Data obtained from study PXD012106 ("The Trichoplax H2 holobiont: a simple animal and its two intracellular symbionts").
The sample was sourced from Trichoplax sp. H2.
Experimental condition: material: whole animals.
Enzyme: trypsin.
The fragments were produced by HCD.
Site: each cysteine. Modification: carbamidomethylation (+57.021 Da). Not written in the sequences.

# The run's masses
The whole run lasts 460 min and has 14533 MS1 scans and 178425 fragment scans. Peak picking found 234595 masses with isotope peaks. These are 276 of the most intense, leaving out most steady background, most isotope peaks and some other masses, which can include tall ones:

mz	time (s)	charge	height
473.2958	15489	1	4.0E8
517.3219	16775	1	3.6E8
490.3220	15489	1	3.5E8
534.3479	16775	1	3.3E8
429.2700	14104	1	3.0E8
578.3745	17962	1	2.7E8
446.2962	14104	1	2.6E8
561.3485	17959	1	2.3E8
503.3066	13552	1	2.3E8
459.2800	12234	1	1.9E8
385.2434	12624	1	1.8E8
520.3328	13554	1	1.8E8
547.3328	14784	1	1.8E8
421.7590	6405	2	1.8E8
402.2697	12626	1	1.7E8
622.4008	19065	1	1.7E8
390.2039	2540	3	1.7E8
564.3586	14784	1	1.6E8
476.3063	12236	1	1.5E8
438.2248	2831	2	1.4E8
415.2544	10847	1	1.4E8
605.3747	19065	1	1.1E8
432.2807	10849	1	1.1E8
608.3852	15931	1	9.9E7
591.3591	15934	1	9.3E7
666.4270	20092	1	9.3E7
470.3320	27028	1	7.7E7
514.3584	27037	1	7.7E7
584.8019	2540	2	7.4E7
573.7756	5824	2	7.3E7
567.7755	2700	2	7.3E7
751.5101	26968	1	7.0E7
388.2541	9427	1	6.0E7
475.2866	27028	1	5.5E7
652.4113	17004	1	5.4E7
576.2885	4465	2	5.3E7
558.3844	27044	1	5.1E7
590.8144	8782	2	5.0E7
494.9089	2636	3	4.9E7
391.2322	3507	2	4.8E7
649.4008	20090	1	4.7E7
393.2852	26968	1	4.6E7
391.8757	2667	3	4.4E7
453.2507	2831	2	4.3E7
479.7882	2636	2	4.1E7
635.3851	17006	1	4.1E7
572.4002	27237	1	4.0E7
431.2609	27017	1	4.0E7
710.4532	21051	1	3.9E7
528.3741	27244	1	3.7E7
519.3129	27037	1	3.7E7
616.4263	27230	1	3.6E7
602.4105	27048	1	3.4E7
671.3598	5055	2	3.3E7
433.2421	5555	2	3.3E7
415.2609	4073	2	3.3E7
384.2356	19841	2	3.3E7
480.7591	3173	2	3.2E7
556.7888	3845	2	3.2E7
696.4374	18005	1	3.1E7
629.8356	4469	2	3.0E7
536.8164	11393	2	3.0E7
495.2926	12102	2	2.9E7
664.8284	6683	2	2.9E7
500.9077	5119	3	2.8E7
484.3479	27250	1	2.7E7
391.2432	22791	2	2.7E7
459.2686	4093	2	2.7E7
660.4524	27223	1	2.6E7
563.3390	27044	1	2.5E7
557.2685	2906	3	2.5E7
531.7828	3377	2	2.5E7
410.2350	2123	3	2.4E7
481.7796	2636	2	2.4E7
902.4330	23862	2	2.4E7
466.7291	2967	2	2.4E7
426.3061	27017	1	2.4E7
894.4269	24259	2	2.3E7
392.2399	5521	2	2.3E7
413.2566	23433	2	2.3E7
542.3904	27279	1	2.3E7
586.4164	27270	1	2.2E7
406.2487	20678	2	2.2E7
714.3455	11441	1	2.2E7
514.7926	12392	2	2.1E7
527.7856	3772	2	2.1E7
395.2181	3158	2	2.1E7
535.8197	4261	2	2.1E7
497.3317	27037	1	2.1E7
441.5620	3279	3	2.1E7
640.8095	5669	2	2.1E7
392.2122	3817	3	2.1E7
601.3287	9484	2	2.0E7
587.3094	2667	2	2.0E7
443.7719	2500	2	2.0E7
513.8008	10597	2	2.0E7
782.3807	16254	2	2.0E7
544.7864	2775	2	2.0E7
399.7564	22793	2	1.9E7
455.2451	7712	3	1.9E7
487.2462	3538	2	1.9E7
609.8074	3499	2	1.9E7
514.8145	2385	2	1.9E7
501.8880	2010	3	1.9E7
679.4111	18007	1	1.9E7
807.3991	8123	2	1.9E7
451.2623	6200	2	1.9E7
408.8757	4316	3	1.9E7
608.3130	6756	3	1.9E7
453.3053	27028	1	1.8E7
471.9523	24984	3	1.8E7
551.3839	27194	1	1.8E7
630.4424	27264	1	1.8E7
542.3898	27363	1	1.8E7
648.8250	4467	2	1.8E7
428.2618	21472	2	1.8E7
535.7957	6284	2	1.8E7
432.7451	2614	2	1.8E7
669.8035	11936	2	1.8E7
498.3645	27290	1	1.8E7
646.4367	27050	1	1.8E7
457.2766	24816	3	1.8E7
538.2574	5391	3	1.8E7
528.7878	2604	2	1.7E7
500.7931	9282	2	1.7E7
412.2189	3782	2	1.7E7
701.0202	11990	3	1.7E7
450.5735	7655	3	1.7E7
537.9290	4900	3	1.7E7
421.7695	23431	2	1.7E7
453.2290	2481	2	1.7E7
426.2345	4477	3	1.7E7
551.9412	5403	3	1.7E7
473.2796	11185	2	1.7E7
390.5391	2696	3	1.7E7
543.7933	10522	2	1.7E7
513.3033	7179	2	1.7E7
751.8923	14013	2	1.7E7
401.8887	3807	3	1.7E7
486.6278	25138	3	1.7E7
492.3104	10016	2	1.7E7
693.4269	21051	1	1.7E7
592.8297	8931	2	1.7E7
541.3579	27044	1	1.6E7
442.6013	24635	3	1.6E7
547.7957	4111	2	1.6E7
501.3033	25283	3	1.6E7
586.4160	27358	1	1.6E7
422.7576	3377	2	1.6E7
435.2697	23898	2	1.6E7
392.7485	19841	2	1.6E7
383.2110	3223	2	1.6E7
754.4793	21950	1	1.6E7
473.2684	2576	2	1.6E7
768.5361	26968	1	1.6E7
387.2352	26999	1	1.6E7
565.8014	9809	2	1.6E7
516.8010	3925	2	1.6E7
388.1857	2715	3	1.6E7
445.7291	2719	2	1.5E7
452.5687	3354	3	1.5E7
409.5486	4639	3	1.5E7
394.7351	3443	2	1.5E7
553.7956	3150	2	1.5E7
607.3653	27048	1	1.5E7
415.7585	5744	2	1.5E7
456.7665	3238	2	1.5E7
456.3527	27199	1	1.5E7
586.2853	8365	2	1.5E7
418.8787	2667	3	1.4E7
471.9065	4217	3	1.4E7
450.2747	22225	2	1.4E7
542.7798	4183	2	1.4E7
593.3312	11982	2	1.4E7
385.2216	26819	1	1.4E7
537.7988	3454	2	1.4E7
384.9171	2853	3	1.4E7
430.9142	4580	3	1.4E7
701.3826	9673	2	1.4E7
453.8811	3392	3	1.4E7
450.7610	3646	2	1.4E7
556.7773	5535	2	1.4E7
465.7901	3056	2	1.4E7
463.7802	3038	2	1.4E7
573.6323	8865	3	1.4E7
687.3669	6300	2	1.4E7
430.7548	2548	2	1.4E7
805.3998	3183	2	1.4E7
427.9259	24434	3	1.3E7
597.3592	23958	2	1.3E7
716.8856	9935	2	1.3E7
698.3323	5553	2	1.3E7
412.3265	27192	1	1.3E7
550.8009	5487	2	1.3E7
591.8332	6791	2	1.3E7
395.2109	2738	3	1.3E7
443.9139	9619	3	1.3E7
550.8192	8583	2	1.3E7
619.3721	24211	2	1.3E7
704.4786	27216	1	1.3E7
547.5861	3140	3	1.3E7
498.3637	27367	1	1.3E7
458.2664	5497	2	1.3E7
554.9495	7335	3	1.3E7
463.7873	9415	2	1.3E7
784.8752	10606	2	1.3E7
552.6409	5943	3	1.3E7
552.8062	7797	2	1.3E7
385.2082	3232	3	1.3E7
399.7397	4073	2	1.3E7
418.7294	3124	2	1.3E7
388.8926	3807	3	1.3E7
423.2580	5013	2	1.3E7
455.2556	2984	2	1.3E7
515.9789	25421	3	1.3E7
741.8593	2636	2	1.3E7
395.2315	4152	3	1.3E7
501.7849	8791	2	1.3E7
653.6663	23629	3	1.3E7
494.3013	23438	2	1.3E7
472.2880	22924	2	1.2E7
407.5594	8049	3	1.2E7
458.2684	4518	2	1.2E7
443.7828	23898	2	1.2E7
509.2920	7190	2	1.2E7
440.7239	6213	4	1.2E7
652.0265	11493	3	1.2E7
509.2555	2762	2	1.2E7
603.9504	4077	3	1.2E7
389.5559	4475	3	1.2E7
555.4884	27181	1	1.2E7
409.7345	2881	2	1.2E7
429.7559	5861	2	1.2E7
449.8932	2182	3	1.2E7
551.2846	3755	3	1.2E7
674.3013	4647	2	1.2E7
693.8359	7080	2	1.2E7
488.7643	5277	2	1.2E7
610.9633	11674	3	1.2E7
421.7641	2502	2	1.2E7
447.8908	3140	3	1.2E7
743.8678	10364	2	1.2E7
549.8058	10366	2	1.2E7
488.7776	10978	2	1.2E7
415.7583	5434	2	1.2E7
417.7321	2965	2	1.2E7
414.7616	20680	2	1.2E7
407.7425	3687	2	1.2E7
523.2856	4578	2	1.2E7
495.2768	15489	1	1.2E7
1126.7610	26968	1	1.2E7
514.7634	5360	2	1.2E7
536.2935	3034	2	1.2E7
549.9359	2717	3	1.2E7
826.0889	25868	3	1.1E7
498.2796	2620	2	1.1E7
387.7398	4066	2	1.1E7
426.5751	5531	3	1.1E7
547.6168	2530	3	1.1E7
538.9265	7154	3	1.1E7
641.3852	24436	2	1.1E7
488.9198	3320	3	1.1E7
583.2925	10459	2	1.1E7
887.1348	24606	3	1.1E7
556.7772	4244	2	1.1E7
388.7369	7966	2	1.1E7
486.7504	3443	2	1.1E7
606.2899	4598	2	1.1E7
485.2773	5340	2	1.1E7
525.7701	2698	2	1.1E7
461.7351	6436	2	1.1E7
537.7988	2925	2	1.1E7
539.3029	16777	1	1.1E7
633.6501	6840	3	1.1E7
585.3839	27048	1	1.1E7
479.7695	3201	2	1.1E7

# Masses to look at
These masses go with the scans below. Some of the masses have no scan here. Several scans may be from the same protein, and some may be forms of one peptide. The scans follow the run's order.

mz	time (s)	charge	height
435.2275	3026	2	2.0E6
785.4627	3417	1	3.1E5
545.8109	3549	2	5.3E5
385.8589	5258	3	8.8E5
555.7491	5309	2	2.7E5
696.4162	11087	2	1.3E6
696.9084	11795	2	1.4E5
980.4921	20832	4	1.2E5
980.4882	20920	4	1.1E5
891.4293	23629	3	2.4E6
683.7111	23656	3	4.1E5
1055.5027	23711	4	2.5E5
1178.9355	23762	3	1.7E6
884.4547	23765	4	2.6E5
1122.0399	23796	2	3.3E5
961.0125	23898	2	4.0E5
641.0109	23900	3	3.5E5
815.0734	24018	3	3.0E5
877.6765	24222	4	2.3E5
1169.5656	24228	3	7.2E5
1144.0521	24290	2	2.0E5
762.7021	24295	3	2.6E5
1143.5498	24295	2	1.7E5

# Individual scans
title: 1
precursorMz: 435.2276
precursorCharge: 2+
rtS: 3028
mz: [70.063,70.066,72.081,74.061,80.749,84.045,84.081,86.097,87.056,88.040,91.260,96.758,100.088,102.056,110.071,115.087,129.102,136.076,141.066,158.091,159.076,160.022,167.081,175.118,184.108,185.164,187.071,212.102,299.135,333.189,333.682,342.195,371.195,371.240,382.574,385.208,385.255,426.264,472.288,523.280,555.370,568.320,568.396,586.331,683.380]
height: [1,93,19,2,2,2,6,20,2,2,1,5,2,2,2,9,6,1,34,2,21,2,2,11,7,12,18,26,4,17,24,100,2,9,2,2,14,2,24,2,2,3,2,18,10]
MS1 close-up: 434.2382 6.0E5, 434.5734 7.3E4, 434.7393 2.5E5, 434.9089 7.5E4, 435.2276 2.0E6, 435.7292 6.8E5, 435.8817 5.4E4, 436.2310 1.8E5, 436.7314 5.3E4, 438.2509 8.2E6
Ions assigned: 175.118 [y1 +R], 385.255 [y3 +PI], 472.288 [y4 +S], 586.331 [y5 +N], 683.380 [y6 +P], 342.195 [y6(2+)], 187.071 [b2 +AD], 158.091 [y1-NH3], 568.320 [y5-H2O], 333.189 [y6-H2O(2+)], 333.682 [y6-NH3(2+)], 159.076 [a2], 184.108 [internal PN-CO], 212.102 [internal PN], 299.135 [internal PNS], 70.066 [imm(P)], 86.097 [imm(L/I)], 87.056 [imm(N)], 88.040 [imm(D)]
Best match: ADPNSPIR - 99%

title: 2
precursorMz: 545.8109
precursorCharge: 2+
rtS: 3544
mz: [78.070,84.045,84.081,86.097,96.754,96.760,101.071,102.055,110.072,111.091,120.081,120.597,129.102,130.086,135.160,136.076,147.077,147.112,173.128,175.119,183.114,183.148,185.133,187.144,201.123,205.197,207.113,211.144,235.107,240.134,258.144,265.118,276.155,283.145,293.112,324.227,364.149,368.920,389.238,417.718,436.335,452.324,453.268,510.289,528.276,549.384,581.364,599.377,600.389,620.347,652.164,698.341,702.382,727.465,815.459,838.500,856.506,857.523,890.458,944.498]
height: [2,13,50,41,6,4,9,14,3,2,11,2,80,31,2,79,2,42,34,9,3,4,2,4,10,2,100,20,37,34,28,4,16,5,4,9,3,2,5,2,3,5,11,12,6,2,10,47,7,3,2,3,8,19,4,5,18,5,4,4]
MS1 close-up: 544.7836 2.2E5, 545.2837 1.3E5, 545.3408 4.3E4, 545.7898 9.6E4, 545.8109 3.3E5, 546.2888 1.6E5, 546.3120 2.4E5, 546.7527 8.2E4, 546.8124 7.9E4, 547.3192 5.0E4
Ions assigned: 147.112 [y1 +K], 276.155 [y2 +E], 389.238 [y3 +I], 599.377 [y5 +PL], 727.465 [y6 +K], 856.506 [y7 +E], 510.289 [y8(2+) +Y], 235.107 [b2 +AY], 364.149 [b3 +E], 702.382 [b6 +KPL], 815.459 [b7 +I], 944.498 [b8 +E], 129.102 [y1-H2O], 130.086 [y1-NH3], 258.144 [y2-H2O], 581.364 [y5-H2O], 838.500 [y7-H2O], 207.113 [a2], 183.148 [internal PL-CO], 211.144 [internal PL], 265.118 [internal YE-CO], 293.112 [internal YE], 324.227 [internal PLI], 452.324 [internal KPLI], 453.268 [internal PLIE], 84.045 [imm(E-H2O)], 84.081 [imm(K-NH3)], 86.097 [imm(L/I)], 102.055 [imm(E)], 136.076 [imm(Y)]
Best match: AYEKPLIEK - 99%

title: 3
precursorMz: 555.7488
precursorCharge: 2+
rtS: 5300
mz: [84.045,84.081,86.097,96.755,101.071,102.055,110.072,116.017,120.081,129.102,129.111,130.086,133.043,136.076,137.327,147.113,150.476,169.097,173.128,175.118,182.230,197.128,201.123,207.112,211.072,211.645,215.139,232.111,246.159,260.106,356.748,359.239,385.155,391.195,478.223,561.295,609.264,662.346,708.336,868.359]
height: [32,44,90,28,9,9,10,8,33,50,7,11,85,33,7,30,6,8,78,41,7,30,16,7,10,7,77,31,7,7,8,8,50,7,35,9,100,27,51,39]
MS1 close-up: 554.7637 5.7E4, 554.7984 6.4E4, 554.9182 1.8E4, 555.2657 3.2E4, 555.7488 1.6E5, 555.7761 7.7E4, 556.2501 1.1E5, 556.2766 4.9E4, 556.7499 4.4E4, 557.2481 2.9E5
Ions assigned: 175.118 [y1 +R], 391.195 [y3 +SE], 478.223 [y4 +S], 609.264 [y5 +M], 708.336 [y6 +V], 868.359 [y7 +C], 385.155 [b3-H2O], 102.055 [a1], 215.139 [a2], 232.111 [internal CV-CO], 260.106 [internal CV], 84.045 [imm(E-H2O)], 86.097 [imm(L/I)], 133.043 [imm(C(cam))]
Best match: EICVMSSER - 99%

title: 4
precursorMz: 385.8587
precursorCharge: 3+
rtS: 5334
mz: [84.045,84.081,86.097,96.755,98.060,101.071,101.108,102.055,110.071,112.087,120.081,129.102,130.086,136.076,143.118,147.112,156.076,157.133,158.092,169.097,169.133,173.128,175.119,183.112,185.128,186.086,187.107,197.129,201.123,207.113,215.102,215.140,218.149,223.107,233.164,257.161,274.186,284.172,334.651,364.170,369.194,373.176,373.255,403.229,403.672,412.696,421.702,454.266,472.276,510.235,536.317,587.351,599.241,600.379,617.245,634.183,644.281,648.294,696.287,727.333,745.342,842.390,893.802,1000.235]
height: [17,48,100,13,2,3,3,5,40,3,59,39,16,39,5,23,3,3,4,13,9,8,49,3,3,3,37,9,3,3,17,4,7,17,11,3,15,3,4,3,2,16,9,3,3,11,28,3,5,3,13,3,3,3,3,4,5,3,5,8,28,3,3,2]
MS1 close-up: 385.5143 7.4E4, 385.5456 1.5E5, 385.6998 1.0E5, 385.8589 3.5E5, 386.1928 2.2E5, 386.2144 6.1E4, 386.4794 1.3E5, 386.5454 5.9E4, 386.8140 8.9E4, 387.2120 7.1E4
Ions assigned: 147.112 [y1 +K], 284.172 [y2 +H], 648.294 [y5 +GCF], 745.342 [y6 +P], 373.176 [y6(2+)], 842.390 [y7 +P], 421.702 [y7(2+)], 215.102 [b2 +VD], 129.102 [y1-H2O], 130.086 [y1-NH3], 187.107 [a2], 599.241 [internal PGCFH], 696.287 [internal PPGCFH], 84.081 [imm(K-NH3)], 101.108 [imm(K)], 110.071 [imm(H)], 120.081 [imm(F)]
Best match: VDVPPGCFHK - 99%

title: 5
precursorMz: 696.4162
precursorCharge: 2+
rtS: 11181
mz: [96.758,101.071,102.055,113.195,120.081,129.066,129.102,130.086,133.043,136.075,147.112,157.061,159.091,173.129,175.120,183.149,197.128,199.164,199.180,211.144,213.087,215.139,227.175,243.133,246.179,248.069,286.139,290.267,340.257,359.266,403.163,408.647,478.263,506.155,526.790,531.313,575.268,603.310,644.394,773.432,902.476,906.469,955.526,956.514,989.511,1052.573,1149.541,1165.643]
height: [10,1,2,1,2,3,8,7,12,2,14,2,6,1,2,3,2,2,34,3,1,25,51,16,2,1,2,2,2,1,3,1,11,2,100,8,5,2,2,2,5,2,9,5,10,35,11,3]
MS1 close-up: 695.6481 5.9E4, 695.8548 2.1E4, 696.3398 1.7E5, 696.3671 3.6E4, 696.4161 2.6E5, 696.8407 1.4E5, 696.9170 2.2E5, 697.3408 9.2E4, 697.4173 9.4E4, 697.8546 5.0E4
Ions assigned: 147.112 [y1 +K], 246.179 [y2 +V], 955.526 [y9], 478.263 [y9(2+)], 1052.573 [y10 +P], 526.790 [y10(2+)], 1165.643 [y11 +I], 227.175 [b2 +II], 340.257 [b3 +I], 129.102 [y1-H2O], 130.086 [y1-NH3], 199.180 [a2], 183.149 [internal IP-CO], 197.128 [internal PV], 211.144 [internal IP], 101.071 [imm(Q)]
Best match: IIIPPNSVQSPVK - 90%

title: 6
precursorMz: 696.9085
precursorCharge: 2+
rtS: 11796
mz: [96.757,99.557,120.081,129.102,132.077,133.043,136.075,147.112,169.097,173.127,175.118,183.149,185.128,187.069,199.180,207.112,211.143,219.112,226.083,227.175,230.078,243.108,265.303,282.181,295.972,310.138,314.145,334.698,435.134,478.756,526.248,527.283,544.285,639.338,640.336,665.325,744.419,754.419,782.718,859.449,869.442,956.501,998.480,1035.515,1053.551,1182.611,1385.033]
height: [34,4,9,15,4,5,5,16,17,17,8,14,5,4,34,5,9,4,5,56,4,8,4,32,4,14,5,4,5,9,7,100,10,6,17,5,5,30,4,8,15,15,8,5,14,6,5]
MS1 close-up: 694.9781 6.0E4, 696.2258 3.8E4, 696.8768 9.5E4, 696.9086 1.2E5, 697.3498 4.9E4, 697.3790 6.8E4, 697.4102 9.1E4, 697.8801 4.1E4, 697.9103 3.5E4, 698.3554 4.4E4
Relative to scan 5, the neutral mass is about 0.98 Da heavier. Recurring here: scan 5's b2 and y1. Moved by the same mass, divided by the ion's charge: that scan's y9 to 956.501, y9(2+) to 478.756, y10 to 1053.551, y10(2+) to 527.283.
Ions assigned: 147.112 [y1 +K], 744.419 [y7], 859.449 [y8 +N(deam)], 956.501 [y9 +P], 478.756 [y9(2+)], 1053.551 [y10 +P], 527.283 [y10(2+)], 227.175 [b2 +II], 129.102 [y1-H2O], 199.180 [a2], 183.149 [internal IP-CO], 211.143 [internal IP], 310.138 [internal PPN(deam)]
Best match: IIIPPN(deam)SVQSPVK - 98%

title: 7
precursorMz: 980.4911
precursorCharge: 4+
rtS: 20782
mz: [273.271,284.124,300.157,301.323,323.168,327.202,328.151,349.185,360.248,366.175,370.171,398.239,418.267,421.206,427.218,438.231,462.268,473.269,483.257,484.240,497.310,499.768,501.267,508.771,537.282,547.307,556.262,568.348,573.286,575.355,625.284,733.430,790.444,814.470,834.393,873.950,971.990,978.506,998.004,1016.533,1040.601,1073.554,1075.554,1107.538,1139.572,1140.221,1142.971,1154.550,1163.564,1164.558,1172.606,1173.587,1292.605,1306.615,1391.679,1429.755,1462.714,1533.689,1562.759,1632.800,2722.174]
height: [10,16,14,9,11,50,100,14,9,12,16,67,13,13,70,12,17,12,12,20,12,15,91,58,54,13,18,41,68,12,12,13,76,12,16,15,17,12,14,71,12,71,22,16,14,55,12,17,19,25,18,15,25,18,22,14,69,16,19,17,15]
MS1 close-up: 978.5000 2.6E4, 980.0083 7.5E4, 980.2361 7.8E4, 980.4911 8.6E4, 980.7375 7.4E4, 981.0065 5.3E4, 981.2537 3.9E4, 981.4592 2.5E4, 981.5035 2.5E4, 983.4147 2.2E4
Ions assigned: 349.185 [y3 +SSR], 462.268 [y4 +I], 575.355 [y5 +L], 733.430 [y7 +GT], 790.444 [y8 +G], 1016.533 [y10 +PE], 508.771 [y10(2+)], 1073.554 [y11 +G], 537.282 [y11(2+)], 1172.606 [y12 +V], 1429.755 [y15 +GTV], 1306.615 [y25(2+)], 1139.572 [y33(3+)], 501.267 [b5], 978.506 [b10], 499.768 [y10-H2O(2+)], 370.171 [b4-H2O], 483.257 [b5-H2O], 484.240 [b5-NH3], 473.269 [a5], 284.124 [internal PEG], 300.157 [internal EGI], 421.206 [internal PPPE]
Best match: SVSNLPPPEGIDVEFDEVSNPHQGTVVGPEGGTLISSR as its M+2 isotope - 85%

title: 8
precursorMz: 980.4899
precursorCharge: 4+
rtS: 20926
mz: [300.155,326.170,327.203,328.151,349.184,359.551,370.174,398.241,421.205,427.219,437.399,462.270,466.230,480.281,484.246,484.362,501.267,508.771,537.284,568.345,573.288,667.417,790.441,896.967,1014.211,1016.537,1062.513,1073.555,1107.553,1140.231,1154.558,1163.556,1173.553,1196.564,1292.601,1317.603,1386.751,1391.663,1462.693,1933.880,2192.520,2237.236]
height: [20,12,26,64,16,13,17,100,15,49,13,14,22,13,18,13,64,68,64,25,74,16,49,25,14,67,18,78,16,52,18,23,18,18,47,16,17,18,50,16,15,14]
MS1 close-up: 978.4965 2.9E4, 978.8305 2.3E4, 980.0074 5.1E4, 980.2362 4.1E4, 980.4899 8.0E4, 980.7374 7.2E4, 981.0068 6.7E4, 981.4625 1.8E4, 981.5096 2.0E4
Ions assigned: 349.184 [y3 +SSR], 462.270 [y4 +I], 790.441 [y8], 1016.537 [y10 +PE], 508.771 [y10(2+)], 1073.555 [y11 +G], 537.284 [y11(2+)], 501.267 [b5], 370.174 [b4-H2O], 484.246 [b5-NH3], 300.155 [internal EGI], 421.205 [internal PPPE]
Best match: SVSNLPPPEGIDVEFDEVSNPHQGTVVGPEGGTLISSR as its M+2 isotope - 55%

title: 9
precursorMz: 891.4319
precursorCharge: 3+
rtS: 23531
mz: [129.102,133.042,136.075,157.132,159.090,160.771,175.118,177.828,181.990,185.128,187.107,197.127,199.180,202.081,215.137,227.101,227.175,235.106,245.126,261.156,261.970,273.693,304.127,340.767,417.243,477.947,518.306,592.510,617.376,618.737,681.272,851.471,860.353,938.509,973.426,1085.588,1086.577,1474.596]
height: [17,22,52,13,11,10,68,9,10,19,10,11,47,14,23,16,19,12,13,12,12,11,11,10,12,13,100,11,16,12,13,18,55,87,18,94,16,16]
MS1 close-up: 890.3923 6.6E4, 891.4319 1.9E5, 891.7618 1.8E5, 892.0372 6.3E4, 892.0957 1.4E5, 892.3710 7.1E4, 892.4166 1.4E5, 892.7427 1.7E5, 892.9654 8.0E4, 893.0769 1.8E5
Ions assigned: 175.118 [y1 +R], 518.306 [y4 +PFV], 617.376 [y5 +V], 851.471 [y7 +SF], 938.509 [y8 +S], 1085.588 [y9 +F], 860.353 [b7], 973.426 [b8 +I], 1474.596 [b14], 417.243 [y7-H2O(2+)], 157.132 [internal AI-CO], 185.128 [internal AI], 197.127 [internal VP], 202.081 [internal SN], 235.106 [internal FS], 245.126 [internal PF], 261.156 [internal IF], 133.042 [imm(C(cam))]
Best match: ICREDADISNDGGAIFSSFVPFVR - 90%

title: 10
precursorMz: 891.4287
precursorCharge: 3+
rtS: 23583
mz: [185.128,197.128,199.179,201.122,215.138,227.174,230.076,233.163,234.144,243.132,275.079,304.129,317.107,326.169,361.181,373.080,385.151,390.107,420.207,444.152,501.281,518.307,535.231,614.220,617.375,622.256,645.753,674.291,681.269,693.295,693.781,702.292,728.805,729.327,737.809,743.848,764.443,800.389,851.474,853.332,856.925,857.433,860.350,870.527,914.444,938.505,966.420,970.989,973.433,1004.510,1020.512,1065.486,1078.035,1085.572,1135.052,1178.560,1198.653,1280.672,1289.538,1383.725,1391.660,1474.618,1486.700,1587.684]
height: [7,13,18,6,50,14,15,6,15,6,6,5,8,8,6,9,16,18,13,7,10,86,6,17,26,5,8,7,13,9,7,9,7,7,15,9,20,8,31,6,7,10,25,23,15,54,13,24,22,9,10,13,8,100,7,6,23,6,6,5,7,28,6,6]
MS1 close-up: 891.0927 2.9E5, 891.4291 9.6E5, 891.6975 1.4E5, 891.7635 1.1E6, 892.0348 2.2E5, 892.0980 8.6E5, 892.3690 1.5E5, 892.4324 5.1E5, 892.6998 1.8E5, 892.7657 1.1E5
The same precursor as scan 9. Shared peaks include that scan's b7, b8, b14, y4, y5, y7, y8 and y9.
Ions assigned: 518.307 [y4], 617.375 [y5 +V], 764.443 [y6 +F], 851.474 [y7 +S], 938.505 [y8 +S], 1085.572 [y9 +F], 1198.653 [y10 +I], 1383.725 [y13 +GGA], 800.389 [y22(3+)], 674.291 [b5], 860.350 [b7 +AD], 973.433 [b8 +I], 1289.538 [b11 +SND], 702.292 [b13(2+) +GG], 1474.618 [b14 +A], 737.809 [b14(2+)], 1587.684 [b15 +I], 501.281 [y4-NH3], 693.295 [b13-H2O(2+)], 693.781 [b13-NH3(2+)], 728.805 [b14-H2O(2+)], 185.128 [internal AI], 197.128 [internal VP], 201.122 [internal IS], 230.076 [internal ND], 317.107 [internal SND]
Best match: ICREDADISNDGGAIFSSFVPFVR - 99%

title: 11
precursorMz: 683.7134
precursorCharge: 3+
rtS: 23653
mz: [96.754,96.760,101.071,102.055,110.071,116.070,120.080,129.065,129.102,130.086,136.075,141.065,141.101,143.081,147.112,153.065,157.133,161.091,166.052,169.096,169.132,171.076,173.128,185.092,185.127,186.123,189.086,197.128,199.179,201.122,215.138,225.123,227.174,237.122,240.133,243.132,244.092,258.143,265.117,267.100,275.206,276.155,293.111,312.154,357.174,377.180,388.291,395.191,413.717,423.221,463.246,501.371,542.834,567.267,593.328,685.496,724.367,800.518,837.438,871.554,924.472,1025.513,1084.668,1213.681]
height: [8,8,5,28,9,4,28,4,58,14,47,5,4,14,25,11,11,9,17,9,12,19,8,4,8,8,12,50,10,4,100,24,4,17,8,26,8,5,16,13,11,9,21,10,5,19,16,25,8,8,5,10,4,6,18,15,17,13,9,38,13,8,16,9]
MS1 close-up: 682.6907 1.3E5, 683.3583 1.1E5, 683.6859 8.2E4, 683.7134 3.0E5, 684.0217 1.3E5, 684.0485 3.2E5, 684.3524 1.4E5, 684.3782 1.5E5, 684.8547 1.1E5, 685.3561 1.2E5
Ions assigned: 147.112 [y1 +K], 275.206 [y2 +K], 388.291 [y3 +L], 501.371 [y4 +I], 685.496 [y6 +AL], 800.518 [y7 +D], 871.554 [y8 +A], 1084.668 [y10 +NV], 542.834 [y10(2+)], 243.132 [b2 +EL], 129.102 [y1-H2O], 130.086 [y1-NH3], 225.123 [b2-H2O], 312.154 [b3-H2O], 102.055 [a1], 215.138 [a2], 157.133 [internal AL-CO], 161.091 [internal ST-CO], 171.076 [internal ST-H2O], 173.128 [internal LS-CO], 185.127 [internal AL], 189.086 [internal ST], 199.179 [internal LI-CO], 201.122 [internal LS], 227.174 [internal LI], 237.122 [internal TY-CO], 244.092 [internal EN], 265.117 [internal TY], 293.111 [internal YE], 357.174 [internal LEN], 136.075 [imm(Y)]
Best match: ELSTYELENVADALILKK - 90%

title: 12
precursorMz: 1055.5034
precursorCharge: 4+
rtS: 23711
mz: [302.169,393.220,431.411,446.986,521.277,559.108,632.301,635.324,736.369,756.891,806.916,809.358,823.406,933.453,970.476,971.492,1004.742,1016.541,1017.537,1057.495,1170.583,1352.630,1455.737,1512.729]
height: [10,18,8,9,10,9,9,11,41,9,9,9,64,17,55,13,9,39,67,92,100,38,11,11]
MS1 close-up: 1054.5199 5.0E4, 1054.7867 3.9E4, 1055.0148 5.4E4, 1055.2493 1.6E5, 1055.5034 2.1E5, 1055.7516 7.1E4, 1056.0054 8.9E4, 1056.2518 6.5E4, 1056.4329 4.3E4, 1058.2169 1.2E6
Ions assigned: 393.220 [y3 +FAR], 521.277 [y4 +Q], 635.324 [y5 +N], 736.369 [y6 +T], 823.406 [y7 +S], 970.476 [y8 +F], 1057.495 [y9 +S], 1170.583 [y10 +L], 1455.737 [y13 +N(deam)GI], 1512.729 [y14 +G], 756.891 [y14(2+)], 302.169 [b3 +SIT], 933.453 [b8], 632.301 [internal PYDKQ]
Best match: SITPYDKQPQWEDITDSTEIIDEGN(deam)GILSFSTNQFAR as its M+2 isotope - 85%

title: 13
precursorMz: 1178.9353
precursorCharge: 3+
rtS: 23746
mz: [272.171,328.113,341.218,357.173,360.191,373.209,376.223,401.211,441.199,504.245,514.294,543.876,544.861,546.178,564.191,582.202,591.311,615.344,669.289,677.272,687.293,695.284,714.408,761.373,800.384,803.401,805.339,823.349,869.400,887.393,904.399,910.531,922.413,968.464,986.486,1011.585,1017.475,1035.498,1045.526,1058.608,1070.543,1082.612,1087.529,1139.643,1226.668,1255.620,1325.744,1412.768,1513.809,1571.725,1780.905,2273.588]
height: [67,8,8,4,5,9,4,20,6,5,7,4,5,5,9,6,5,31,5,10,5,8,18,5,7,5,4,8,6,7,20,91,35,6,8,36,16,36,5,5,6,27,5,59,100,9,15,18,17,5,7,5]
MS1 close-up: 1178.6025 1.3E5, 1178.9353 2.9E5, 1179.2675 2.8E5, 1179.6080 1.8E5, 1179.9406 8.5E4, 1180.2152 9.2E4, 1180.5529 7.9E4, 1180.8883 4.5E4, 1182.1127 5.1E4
Ions assigned: 272.171 [y2 +PR], 401.211 [y3 +E], 514.294 [y4 +L], 615.344 [y5 +T], 714.408 [y6 +V], 910.531 [y8 +PV], 1011.585 [y9 +T], 1082.612 [y10 +A], 1139.643 [y11 +G], 1226.668 [y12 +S], 1325.744 [y13 +V], 1412.768 [y14 +S], 1513.809 [y15 +T], 1070.543 [y21(2+)], 582.202 [b5], 695.284 [b6 +I], 823.349 [b7 +Q], 922.413 [b8 +V], 1035.498 [b9 +L], 564.191 [b5-H2O], 677.272 [b6-H2O], 805.339 [b7-H2O], 904.399 [b8-H2O], 1017.475 [b9-H2O], 328.113 [internal PDD], 341.218 [internal IQV], 360.191 [internal PVY], 441.199 [internal PDDL], 687.293 [internal PVYPDD]
Best match: ESDSYIQVLPVYPDDLSVTSVSGATPVVTLEPR as its M+1 isotope - 99%

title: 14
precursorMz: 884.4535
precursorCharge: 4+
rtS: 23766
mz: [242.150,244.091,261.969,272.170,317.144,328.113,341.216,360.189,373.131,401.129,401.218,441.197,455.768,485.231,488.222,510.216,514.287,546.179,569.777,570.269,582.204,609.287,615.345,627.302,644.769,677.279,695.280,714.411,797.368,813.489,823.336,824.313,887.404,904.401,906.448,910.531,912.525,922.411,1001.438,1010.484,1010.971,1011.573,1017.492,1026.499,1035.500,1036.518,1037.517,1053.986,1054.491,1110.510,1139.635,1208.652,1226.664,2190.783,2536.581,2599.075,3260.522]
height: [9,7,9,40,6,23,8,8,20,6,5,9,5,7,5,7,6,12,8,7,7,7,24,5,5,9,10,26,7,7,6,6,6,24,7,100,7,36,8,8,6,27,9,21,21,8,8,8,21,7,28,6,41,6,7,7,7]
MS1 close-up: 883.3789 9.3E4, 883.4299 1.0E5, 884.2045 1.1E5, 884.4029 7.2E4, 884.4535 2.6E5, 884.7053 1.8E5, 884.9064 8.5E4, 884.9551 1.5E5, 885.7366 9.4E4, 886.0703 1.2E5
Ions assigned: 272.170 [y2 +PR], 401.218 [y3 +E], 514.287 [y4 +L], 615.345 [y5 +T], 714.411 [y6 +V], 813.489 [y7 +V], 910.531 [y8 +P], 455.768 [y8(2+)], 1011.573 [y9 +T], 1139.635 [y11 +GA], 1226.664 [y12 +S], 582.204 [b5], 695.280 [b6 +I], 823.336 [b7 +Q], 922.411 [b8 +V], 1035.500 [b9 +L], 1208.652 [y12-H2O], 401.129 [b4-H2O], 677.279 [b6-H2O], 904.401 [b8-H2O], 1017.492 [b9-H2O], 242.150 [internal IQ], 317.144 [internal SGAT], 328.113 [internal PDD], 341.216 [internal IQV], 360.189 [internal PVY], 441.197 [internal PDDL]
Best match: ESDSYIQVLPVYPDDLSVTSVSGATPVVTLEPR as its M+1 isotope - 90%

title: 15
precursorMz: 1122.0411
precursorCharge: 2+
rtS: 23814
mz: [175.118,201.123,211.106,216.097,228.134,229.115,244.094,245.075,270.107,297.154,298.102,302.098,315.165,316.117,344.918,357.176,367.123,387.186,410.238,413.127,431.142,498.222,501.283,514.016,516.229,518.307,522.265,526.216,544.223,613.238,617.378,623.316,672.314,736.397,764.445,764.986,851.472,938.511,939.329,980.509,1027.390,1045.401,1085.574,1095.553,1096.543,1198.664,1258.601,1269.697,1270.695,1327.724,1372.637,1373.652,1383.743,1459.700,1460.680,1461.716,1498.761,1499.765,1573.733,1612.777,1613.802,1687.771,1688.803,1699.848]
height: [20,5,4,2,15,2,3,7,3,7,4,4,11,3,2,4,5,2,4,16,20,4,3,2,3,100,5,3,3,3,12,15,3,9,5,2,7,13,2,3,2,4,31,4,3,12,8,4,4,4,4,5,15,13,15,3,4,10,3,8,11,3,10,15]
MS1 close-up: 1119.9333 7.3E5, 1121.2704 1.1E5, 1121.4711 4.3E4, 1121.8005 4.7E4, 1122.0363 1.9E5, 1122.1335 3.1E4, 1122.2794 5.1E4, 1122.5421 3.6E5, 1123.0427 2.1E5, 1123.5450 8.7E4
Compared with scan 10, the neutral mass is about 429.20 Da lighter. The peaks in common include that scan's y4, y5, y6, y7, y8, y9, y10 and y13. Shifted by that mass: scan 10's b7 to 431.142 (b4 here), b8 to 544.223 (b5 here), b14 to 1045.401 (b11 here).
Ions assigned: 175.118 [y1 +R], 518.307 [y4 +PFV], 617.378 [y5 +V], 764.445 [y6 +F], 851.472 [y7 +S], 938.511 [y8 +S], 1085.574 [y9 +F], 1198.664 [y10 +I], 1269.697 [y11 +A], 1383.743 [y13 +GG], 1498.761 [y14 +D], 1699.848 [y16 +SN], 245.075 [b2 +ED], 316.117 [b3 +A], 431.142 [b4 +D], 544.223 [b5 +I], 1045.401 [b11], 501.283 [y4-NH3], 298.102 [b3-H2O], 413.127 [b4-H2O], 526.216 [b5-H2O], 613.238 [b6-H2O], 1027.390 [b11-H2O], 516.229 [a5], 201.123 [internal IS], 297.154 [internal ISN-H2O], 302.098 [internal DAD], 315.165 [internal ISN], 387.186 [internal ADIS], 1270.695 [y11 isotope]
Best match: EDADISNDGGAIFSSFVPFVR - 90%

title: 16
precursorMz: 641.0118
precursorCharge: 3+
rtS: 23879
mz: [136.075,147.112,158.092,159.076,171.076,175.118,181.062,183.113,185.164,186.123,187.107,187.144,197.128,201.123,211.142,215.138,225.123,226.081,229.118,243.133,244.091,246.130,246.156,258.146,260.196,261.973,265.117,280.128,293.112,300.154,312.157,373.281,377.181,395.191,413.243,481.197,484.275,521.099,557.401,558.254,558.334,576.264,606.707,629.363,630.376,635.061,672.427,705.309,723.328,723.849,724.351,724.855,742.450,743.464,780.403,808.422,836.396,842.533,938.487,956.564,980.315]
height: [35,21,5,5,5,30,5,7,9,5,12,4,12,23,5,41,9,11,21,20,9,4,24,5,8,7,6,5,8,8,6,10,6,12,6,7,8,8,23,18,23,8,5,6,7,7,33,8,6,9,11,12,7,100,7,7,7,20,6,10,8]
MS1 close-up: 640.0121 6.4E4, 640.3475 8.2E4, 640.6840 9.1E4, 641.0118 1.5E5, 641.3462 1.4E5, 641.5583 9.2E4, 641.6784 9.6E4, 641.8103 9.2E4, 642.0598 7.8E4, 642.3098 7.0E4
Compared with scan 11, this peptide measures about 128.10 Da lighter. The peaks in common include that scan's b2 and y1. Shifted by that mass: scan 11's y6 to 557.401 (y5 here), y7 to 672.427 (y6 here), y8 to 743.464 (y7 here).
Ions assigned: 147.112 [y1 +K], 260.196 [y2 +L], 373.281 [y3 +I], 187.144 [y3(2+)], 557.401 [y5 +AL], 672.427 [y6 +D], 743.464 [y7 +A], 842.533 [y8 +V], 243.133 [b2 +EL], 836.396 [b7], 225.123 [b2-H2O], 312.157 [b3-H2O], 576.264 [b5-H2O], 705.309 [b6-H2O], 215.138 [a2], 183.113 [internal LS-H2O], 201.123 [internal LS], 226.081 [internal EN-H2O], 244.091 [internal EN], 265.117 [internal TY], 293.112 [internal YE], 300.154 [internal DAL], 136.075 [imm(Y)]
Best match: ELSTYELENVADALILK - 99%

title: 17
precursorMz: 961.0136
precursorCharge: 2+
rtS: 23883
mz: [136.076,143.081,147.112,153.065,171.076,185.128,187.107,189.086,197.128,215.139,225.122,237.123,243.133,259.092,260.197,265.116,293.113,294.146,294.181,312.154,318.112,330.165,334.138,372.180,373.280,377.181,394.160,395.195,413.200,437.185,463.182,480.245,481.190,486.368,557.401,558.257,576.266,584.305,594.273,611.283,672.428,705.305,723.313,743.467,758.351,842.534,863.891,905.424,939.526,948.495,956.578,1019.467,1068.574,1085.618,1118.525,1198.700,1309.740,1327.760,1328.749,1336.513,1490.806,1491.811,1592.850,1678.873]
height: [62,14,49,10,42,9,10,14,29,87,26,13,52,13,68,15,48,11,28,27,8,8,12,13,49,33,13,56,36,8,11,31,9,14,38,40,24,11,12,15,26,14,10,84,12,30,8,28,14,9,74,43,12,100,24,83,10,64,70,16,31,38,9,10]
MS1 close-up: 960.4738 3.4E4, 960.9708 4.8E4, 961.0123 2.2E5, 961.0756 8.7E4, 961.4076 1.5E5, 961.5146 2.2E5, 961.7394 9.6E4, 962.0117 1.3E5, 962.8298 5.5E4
The same neutral mass as scan 16, at another charge and at about the same time. The peaks in common include that scan's b2, y1, y2, y3, y5, y6, y7 and y8.
Ions assigned: 147.112 [y1 +K], 260.197 [y2 +L], 373.280 [y3 +I], 486.368 [y4 +L], 557.401 [y5 +A], 672.428 [y6 +D], 743.467 [y7 +A], 842.534 [y8 +V], 956.578 [y9 +N], 1085.618 [y10 +E], 1198.700 [y11 +L], 1327.760 [y12 +E], 1490.806 [y13 +Y], 1678.873 [y15 +ST], 243.133 [b2 +EL], 330.165 [b3 +S], 594.273 [b5 +TY], 723.313 [b6 +E], 1309.740 [y12-H2O], 225.122 [b2-H2O], 312.154 [b3-H2O], 413.200 [b4-H2O], 576.266 [b5-H2O], 705.305 [b6-H2O], 215.139 [a2], 171.076 [internal ST-H2O], 185.128 [internal AL], 189.086 [internal ST], 237.123 [internal TY-CO], 265.116 [internal TY], 293.113 [internal YE], 394.160 [internal TYE], 481.190 [internal STYE], 136.076 [imm(Y)], 1491.811 [y13 isotope]
Best match: ELSTYELENVADALILK - 99%

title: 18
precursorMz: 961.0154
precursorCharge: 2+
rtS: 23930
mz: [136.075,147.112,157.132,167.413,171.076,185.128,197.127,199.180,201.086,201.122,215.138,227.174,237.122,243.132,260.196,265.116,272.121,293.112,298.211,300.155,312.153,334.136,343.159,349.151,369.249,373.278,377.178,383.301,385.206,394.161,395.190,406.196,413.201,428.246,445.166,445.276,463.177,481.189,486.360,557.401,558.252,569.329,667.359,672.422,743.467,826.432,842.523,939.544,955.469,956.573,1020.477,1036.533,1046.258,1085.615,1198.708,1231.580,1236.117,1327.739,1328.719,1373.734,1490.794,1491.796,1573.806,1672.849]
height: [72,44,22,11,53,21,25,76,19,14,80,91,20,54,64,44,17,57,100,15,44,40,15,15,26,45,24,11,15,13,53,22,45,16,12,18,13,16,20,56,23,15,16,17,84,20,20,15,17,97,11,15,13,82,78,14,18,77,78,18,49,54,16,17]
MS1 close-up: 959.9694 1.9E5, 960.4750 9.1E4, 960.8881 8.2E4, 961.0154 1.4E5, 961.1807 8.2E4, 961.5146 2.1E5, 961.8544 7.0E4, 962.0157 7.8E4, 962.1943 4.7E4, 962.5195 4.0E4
Same neutral mass as scan 16, in a different charge state. Shared peaks include scan 16's b2, y1, y2, y3, y5, y6, y7 and y8.
Ions assigned: 147.112 [y1 +K], 260.196 [y2 +L], 373.278 [y3 +I], 486.360 [y4 +L], 557.401 [y5 +A], 672.422 [y6 +D], 743.467 [y7 +A], 842.523 [y8 +V], 956.573 [y9 +N], 1085.615 [y10 +E], 1198.708 [y11 +L], 1327.739 [y12 +E], 1490.794 [y13 +Y], 243.132 [b2 +EL], 939.544 [y9-NH3], 312.153 [b3-H2O], 413.201 [b4-H2O], 1231.580 [b11-H2O], 215.138 [a2], 157.132 [internal AL-CO], 185.128 [internal AL], 199.180 [internal LI-CO], 201.122 [internal LS], 227.174 [internal LI], 237.122 [internal TY-CO], 265.116 [internal TY], 293.112 [internal YE], 298.211 [internal ALI], 300.155 [internal DAL], 343.159 [internal ENV], 394.161 [internal TYE], 406.196 [internal YEL], 481.189 [internal STYE], 136.075 [imm(Y)], 1491.796 [y13 isotope]
Best match: ELSTYELENVADALILK - 99%

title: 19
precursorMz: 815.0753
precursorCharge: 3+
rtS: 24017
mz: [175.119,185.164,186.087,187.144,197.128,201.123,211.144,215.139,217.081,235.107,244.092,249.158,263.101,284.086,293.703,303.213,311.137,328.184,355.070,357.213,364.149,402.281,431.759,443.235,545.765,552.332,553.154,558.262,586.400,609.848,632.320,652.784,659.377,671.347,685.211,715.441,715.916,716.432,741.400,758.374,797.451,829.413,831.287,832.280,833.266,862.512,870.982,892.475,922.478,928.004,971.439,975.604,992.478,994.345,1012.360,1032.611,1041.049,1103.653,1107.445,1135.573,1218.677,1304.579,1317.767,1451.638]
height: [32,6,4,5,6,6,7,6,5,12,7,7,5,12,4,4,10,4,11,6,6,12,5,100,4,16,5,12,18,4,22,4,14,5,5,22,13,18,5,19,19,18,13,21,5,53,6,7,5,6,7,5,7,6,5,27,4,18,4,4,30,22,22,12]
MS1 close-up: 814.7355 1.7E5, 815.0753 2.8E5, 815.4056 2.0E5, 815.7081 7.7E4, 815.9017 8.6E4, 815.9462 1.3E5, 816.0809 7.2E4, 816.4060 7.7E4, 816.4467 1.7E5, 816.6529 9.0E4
Ions assigned: 175.119 [y1 +R], 303.213 [y2 +K], 402.281 [y3 +V], 586.400 [y5 +AI], 293.703 [y5(2+)], 715.441 [y6 +E], 862.512 [y7 +F], 431.759 [y7(2+)], 975.604 [y8 +I], 1032.611 [y9 +G], 1103.653 [y10 +A], 552.332 [y10(2+)], 1218.677 [y11 +D], 609.848 [y11(2+)], 659.377 [y12(2+) +V], 715.916 [y13(2+) +I], 797.451 [y14(2+) +Y], 870.982 [y15(2+) +F], 928.004 [y16(2+) +N], 186.087 [b2 +QG], 1012.360 [b9], 284.086 [b3-NH3], 685.211 [b7-NH3], 831.287 [b8-H2O], 832.280 [b8-NH3], 994.345 [b9-H2O], 1107.445 [b10-H2O], 244.092 [internal DAG], 311.137 [internal FY], 328.184 [internal IVD]
Best match: QGDDGDNFYIVDAGIFEAIVKR as its M+1 isotope - 90%

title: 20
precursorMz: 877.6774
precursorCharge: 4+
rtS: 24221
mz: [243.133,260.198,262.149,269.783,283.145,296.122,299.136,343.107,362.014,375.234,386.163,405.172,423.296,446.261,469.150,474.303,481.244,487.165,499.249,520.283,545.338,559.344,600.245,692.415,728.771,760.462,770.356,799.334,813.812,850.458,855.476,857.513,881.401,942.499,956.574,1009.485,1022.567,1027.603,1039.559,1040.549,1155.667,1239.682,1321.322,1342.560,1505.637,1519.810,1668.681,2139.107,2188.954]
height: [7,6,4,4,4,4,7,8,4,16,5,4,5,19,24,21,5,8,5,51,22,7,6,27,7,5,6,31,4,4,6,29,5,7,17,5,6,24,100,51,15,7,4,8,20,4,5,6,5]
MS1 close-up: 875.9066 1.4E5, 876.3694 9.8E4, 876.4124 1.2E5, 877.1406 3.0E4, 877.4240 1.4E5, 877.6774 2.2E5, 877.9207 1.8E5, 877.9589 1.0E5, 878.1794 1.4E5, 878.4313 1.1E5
Ions assigned: 262.149 [y2 +SR], 375.234 [y3 +I], 474.303 [y4 +V], 545.338 [y5 +A], 692.415 [y6 +F], 855.476 [y7 +Y], 942.499 [y8 +S], 1039.559 [y9 +P], 520.283 [y9(2+)], 1239.682 [y11 +SL], 423.296 [b4], 1342.560 [b12], 1505.637 [b13 +Y], 1668.681 [b14 +Y], 481.244 [internal YFAV]
Best match: VLPIDENSDDDEYYVAISTQSLPSYFAVISR as its M+1 isotope - 90%

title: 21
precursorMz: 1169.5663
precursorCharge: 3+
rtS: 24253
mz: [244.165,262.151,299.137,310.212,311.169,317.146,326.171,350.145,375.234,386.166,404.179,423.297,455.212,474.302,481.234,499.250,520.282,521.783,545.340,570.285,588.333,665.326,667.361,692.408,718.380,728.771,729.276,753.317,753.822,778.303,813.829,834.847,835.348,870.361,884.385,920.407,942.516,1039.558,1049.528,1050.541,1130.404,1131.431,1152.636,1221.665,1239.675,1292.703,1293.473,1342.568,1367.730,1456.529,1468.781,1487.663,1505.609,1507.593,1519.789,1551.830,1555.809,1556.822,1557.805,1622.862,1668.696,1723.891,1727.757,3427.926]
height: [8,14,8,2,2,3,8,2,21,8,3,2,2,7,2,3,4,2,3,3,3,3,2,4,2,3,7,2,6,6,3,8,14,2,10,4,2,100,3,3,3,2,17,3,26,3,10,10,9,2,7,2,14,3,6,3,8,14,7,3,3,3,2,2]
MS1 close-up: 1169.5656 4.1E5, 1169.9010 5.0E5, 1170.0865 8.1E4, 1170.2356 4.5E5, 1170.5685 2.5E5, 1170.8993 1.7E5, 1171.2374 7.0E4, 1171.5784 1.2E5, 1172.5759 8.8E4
Ions assigned: 262.151 [y2 +SR], 375.234 [y3 +I], 474.302 [y4 +V], 545.340 [y5 +A], 692.408 [y6 +F], 942.516 [y8 +SY], 1039.558 [y9 +P], 520.282 [y9(2+)], 1152.636 [y10 +L], 1239.675 [y11 +S], 1367.730 [y12 +Q], 1468.781 [y13 +T], 1555.809 [y14 +S], 310.212 [b3 +VLP], 423.297 [b4 +I], 667.361 [b6 +DE], 1342.568 [b12], 1505.609 [b13 +Y], 1668.696 [b14 +Y], 1221.665 [y11-H2O], 299.137 [internal STQ-H2O], 317.146 [internal STQ], 326.171 [internal PID], 404.179 [internal STQS], 455.212 [internal PIDE], 665.326 [internal PSYFAV], 1556.822 [y14 isotope]
Best match: VLPIDENSDDDEYYVAISTQSLPSYFAVISR - 99%

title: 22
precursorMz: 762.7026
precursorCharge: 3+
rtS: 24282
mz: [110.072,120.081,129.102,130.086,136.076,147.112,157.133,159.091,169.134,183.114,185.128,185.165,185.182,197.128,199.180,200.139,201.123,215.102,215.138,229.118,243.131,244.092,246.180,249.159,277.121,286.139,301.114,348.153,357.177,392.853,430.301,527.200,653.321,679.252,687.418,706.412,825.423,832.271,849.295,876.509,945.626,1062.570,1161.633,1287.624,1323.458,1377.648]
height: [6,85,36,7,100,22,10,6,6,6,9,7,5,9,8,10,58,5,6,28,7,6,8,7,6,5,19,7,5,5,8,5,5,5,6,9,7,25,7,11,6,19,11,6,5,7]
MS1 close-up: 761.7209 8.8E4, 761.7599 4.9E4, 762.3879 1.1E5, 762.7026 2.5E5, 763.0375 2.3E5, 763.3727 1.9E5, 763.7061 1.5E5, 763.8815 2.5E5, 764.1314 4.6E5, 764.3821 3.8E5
Ions assigned: 147.112 [y1 +K], 246.180 [y2 +V], 430.301 [y4 +AI], 706.412 [y6 +FE], 876.509 [y8 +GI], 1062.570 [y10 +DA], 1161.633 [y11 +V], 301.114 [b3 +QGD], 849.295 [b8], 129.102 [y1-H2O], 130.086 [y1-NH3], 832.271 [b8-NH3], 157.133 [internal AI-CO], 185.128 [internal AI], 215.102 [internal VD], 244.092 [internal DAG], 286.139 [internal VDA], 348.153 [internal FEA], 357.177 [internal DAGI], 120.081 [imm(F)], 136.076 [imm(Y)]
Best match: QGDDGDNFYIVDAGIFEAIVK - 90%

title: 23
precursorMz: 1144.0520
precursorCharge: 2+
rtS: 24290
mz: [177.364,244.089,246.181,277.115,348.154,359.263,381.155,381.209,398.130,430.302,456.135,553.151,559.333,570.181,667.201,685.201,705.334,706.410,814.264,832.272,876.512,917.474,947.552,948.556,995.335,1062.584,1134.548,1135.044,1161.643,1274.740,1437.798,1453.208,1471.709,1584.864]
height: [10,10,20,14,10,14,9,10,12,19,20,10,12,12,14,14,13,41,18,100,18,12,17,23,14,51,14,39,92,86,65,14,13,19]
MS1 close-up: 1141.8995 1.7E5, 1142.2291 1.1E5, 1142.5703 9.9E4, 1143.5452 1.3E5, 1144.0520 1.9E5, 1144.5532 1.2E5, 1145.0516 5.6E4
Ions assigned: 246.181 [y2 +VK], 359.263 [y3 +I], 430.302 [y4 +A], 706.410 [y6 +FE], 876.512 [y8 +GI], 947.552 [y9 +A], 1062.584 [y10 +D], 1161.643 [y11 +V], 1274.740 [y12 +I], 1437.798 [y13 +Y], 1584.864 [y14 +F], 398.130 [b4-H2O], 456.135 [b5-NH3], 570.181 [b6-H2O], 685.201 [b7-NH3], 832.272 [b8-NH3], 995.335 [b9-NH3], 1134.548 [precursor-H2O(2+)], 1135.044 [precursor-NH3(2+)], 277.115 [internal FE], 348.154 [internal FEA], 948.556 [y9 isotope]
Best match: QGDDGDNFYIVDAGIFEAIVK as its M+1 isotope - 99%

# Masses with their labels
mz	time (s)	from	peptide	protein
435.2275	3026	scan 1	ADPNSPIR	Death domain-containing protein (B3RVS2)
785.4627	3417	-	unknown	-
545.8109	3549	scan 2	AYEKPLIEK	Cyclic nucleotide-binding domain-containing protein (B3S3K3)
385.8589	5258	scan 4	VDVPPGCFHK	Death domain-containing protein (B3RVS2)
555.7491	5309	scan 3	EICVMSSER	Death domain-containing protein (B3RVS2)
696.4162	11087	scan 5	IIIPPNSVQSPVK	Death domain-containing protein (B3RVS2)
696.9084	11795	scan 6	IIIPPN(deam)SVQSPVK	Death domain-containing protein (B3RVS2)
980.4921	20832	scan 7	SVSNLPPPEGIDVEFDEVSNPHQGTVVGPEGGTLISSR as its M+2 isotope	Death domain-containing protein (B3RVS2)
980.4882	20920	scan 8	SVSNLPPPEGIDVEFDEVSNPHQGTVVGPEGGTLISSR as its M+2 isotope (uncertain)	Death domain-containing protein (B3RVS2), if the peptide is right
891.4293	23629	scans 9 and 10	ICREDADISNDGGAIFSSFVPFVR	Death domain-containing protein (B3RVS2)
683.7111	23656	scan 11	ELSTYELENVADALILKK	Cyclic nucleotide-binding domain-containing protein (B3S3K3)
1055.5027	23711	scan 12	SITPYDKQPQWEDITDSTEIIDEGN(deam)GILSFSTNQFAR as its M+2 isotope	Death domain-containing protein (B3RVS2)
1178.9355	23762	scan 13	ESDSYIQVLPVYPDDLSVTSVSGATPVVTLEPR as its M+1 isotope	Death domain-containing protein (B3RVS2)
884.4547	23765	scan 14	ESDSYIQVLPVYPDDLSVTSVSGATPVVTLEPR as its M+1 isotope	Death domain-containing protein (B3RVS2)
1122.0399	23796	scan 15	EDADISNDGGAIFSSFVPFVR	Death domain-containing protein (B3RVS2)
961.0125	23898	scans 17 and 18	ELSTYELENVADALILK	Cyclic nucleotide-binding domain-containing protein (B3S3K3)
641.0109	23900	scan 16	ELSTYELENVADALILK	Cyclic nucleotide-binding domain-containing protein (B3S3K3)
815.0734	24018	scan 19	QGDDGDNFYIVDAGIFEAIVKR as its M+1 isotope	Cyclic nucleotide-binding domain-containing protein (B3S3K3)
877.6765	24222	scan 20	VLPIDENSDDDEYYVAISTQSLPSYFAVISR as its M+1 isotope	Death domain-containing protein (B3RVS2)
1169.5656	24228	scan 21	VLPIDENSDDDEYYVAISTQSLPSYFAVISR	Death domain-containing protein (B3RVS2)
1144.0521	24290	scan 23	QGDDGDNFYIVDAGIFEAIVK as its M+1 isotope	Cyclic nucleotide-binding domain-containing protein (B3S3K3)
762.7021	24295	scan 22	QGDDGDNFYIVDAGIFEAIVK	Cyclic nucleotide-binding domain-containing protein (B3S3K3)
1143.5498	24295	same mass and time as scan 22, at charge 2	QGDDGDNFYIVDAGIFEAIVK	Cyclic nucleotide-binding domain-containing protein (B3S3K3)

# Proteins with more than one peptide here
- Scans 1, 3, 4, 5, 6, 7, 9, 10, 12, 13, 14, 15, 20 and 21: 10 peptides of Death domain-containing protein (TRIADDRAFT_24276, B3RVS2, Trichoplax adhaerens). These scans cover residues 20-57, 62-74, 134-142, 154-251, 271-278 and 282-318 of its 733 residues. Scan 8 may belong here too.
- Scans 2, 11, 16, 17, 18, 19, 22 and 23: 5 peptides of Cyclic nucleotide-binding domain-containing protein (TRIADDRAFT_28339, B3S3K3, Trichoplax adhaerens). These scans cover residues 103-124, 198-215 and 315-323 of its 329 residues.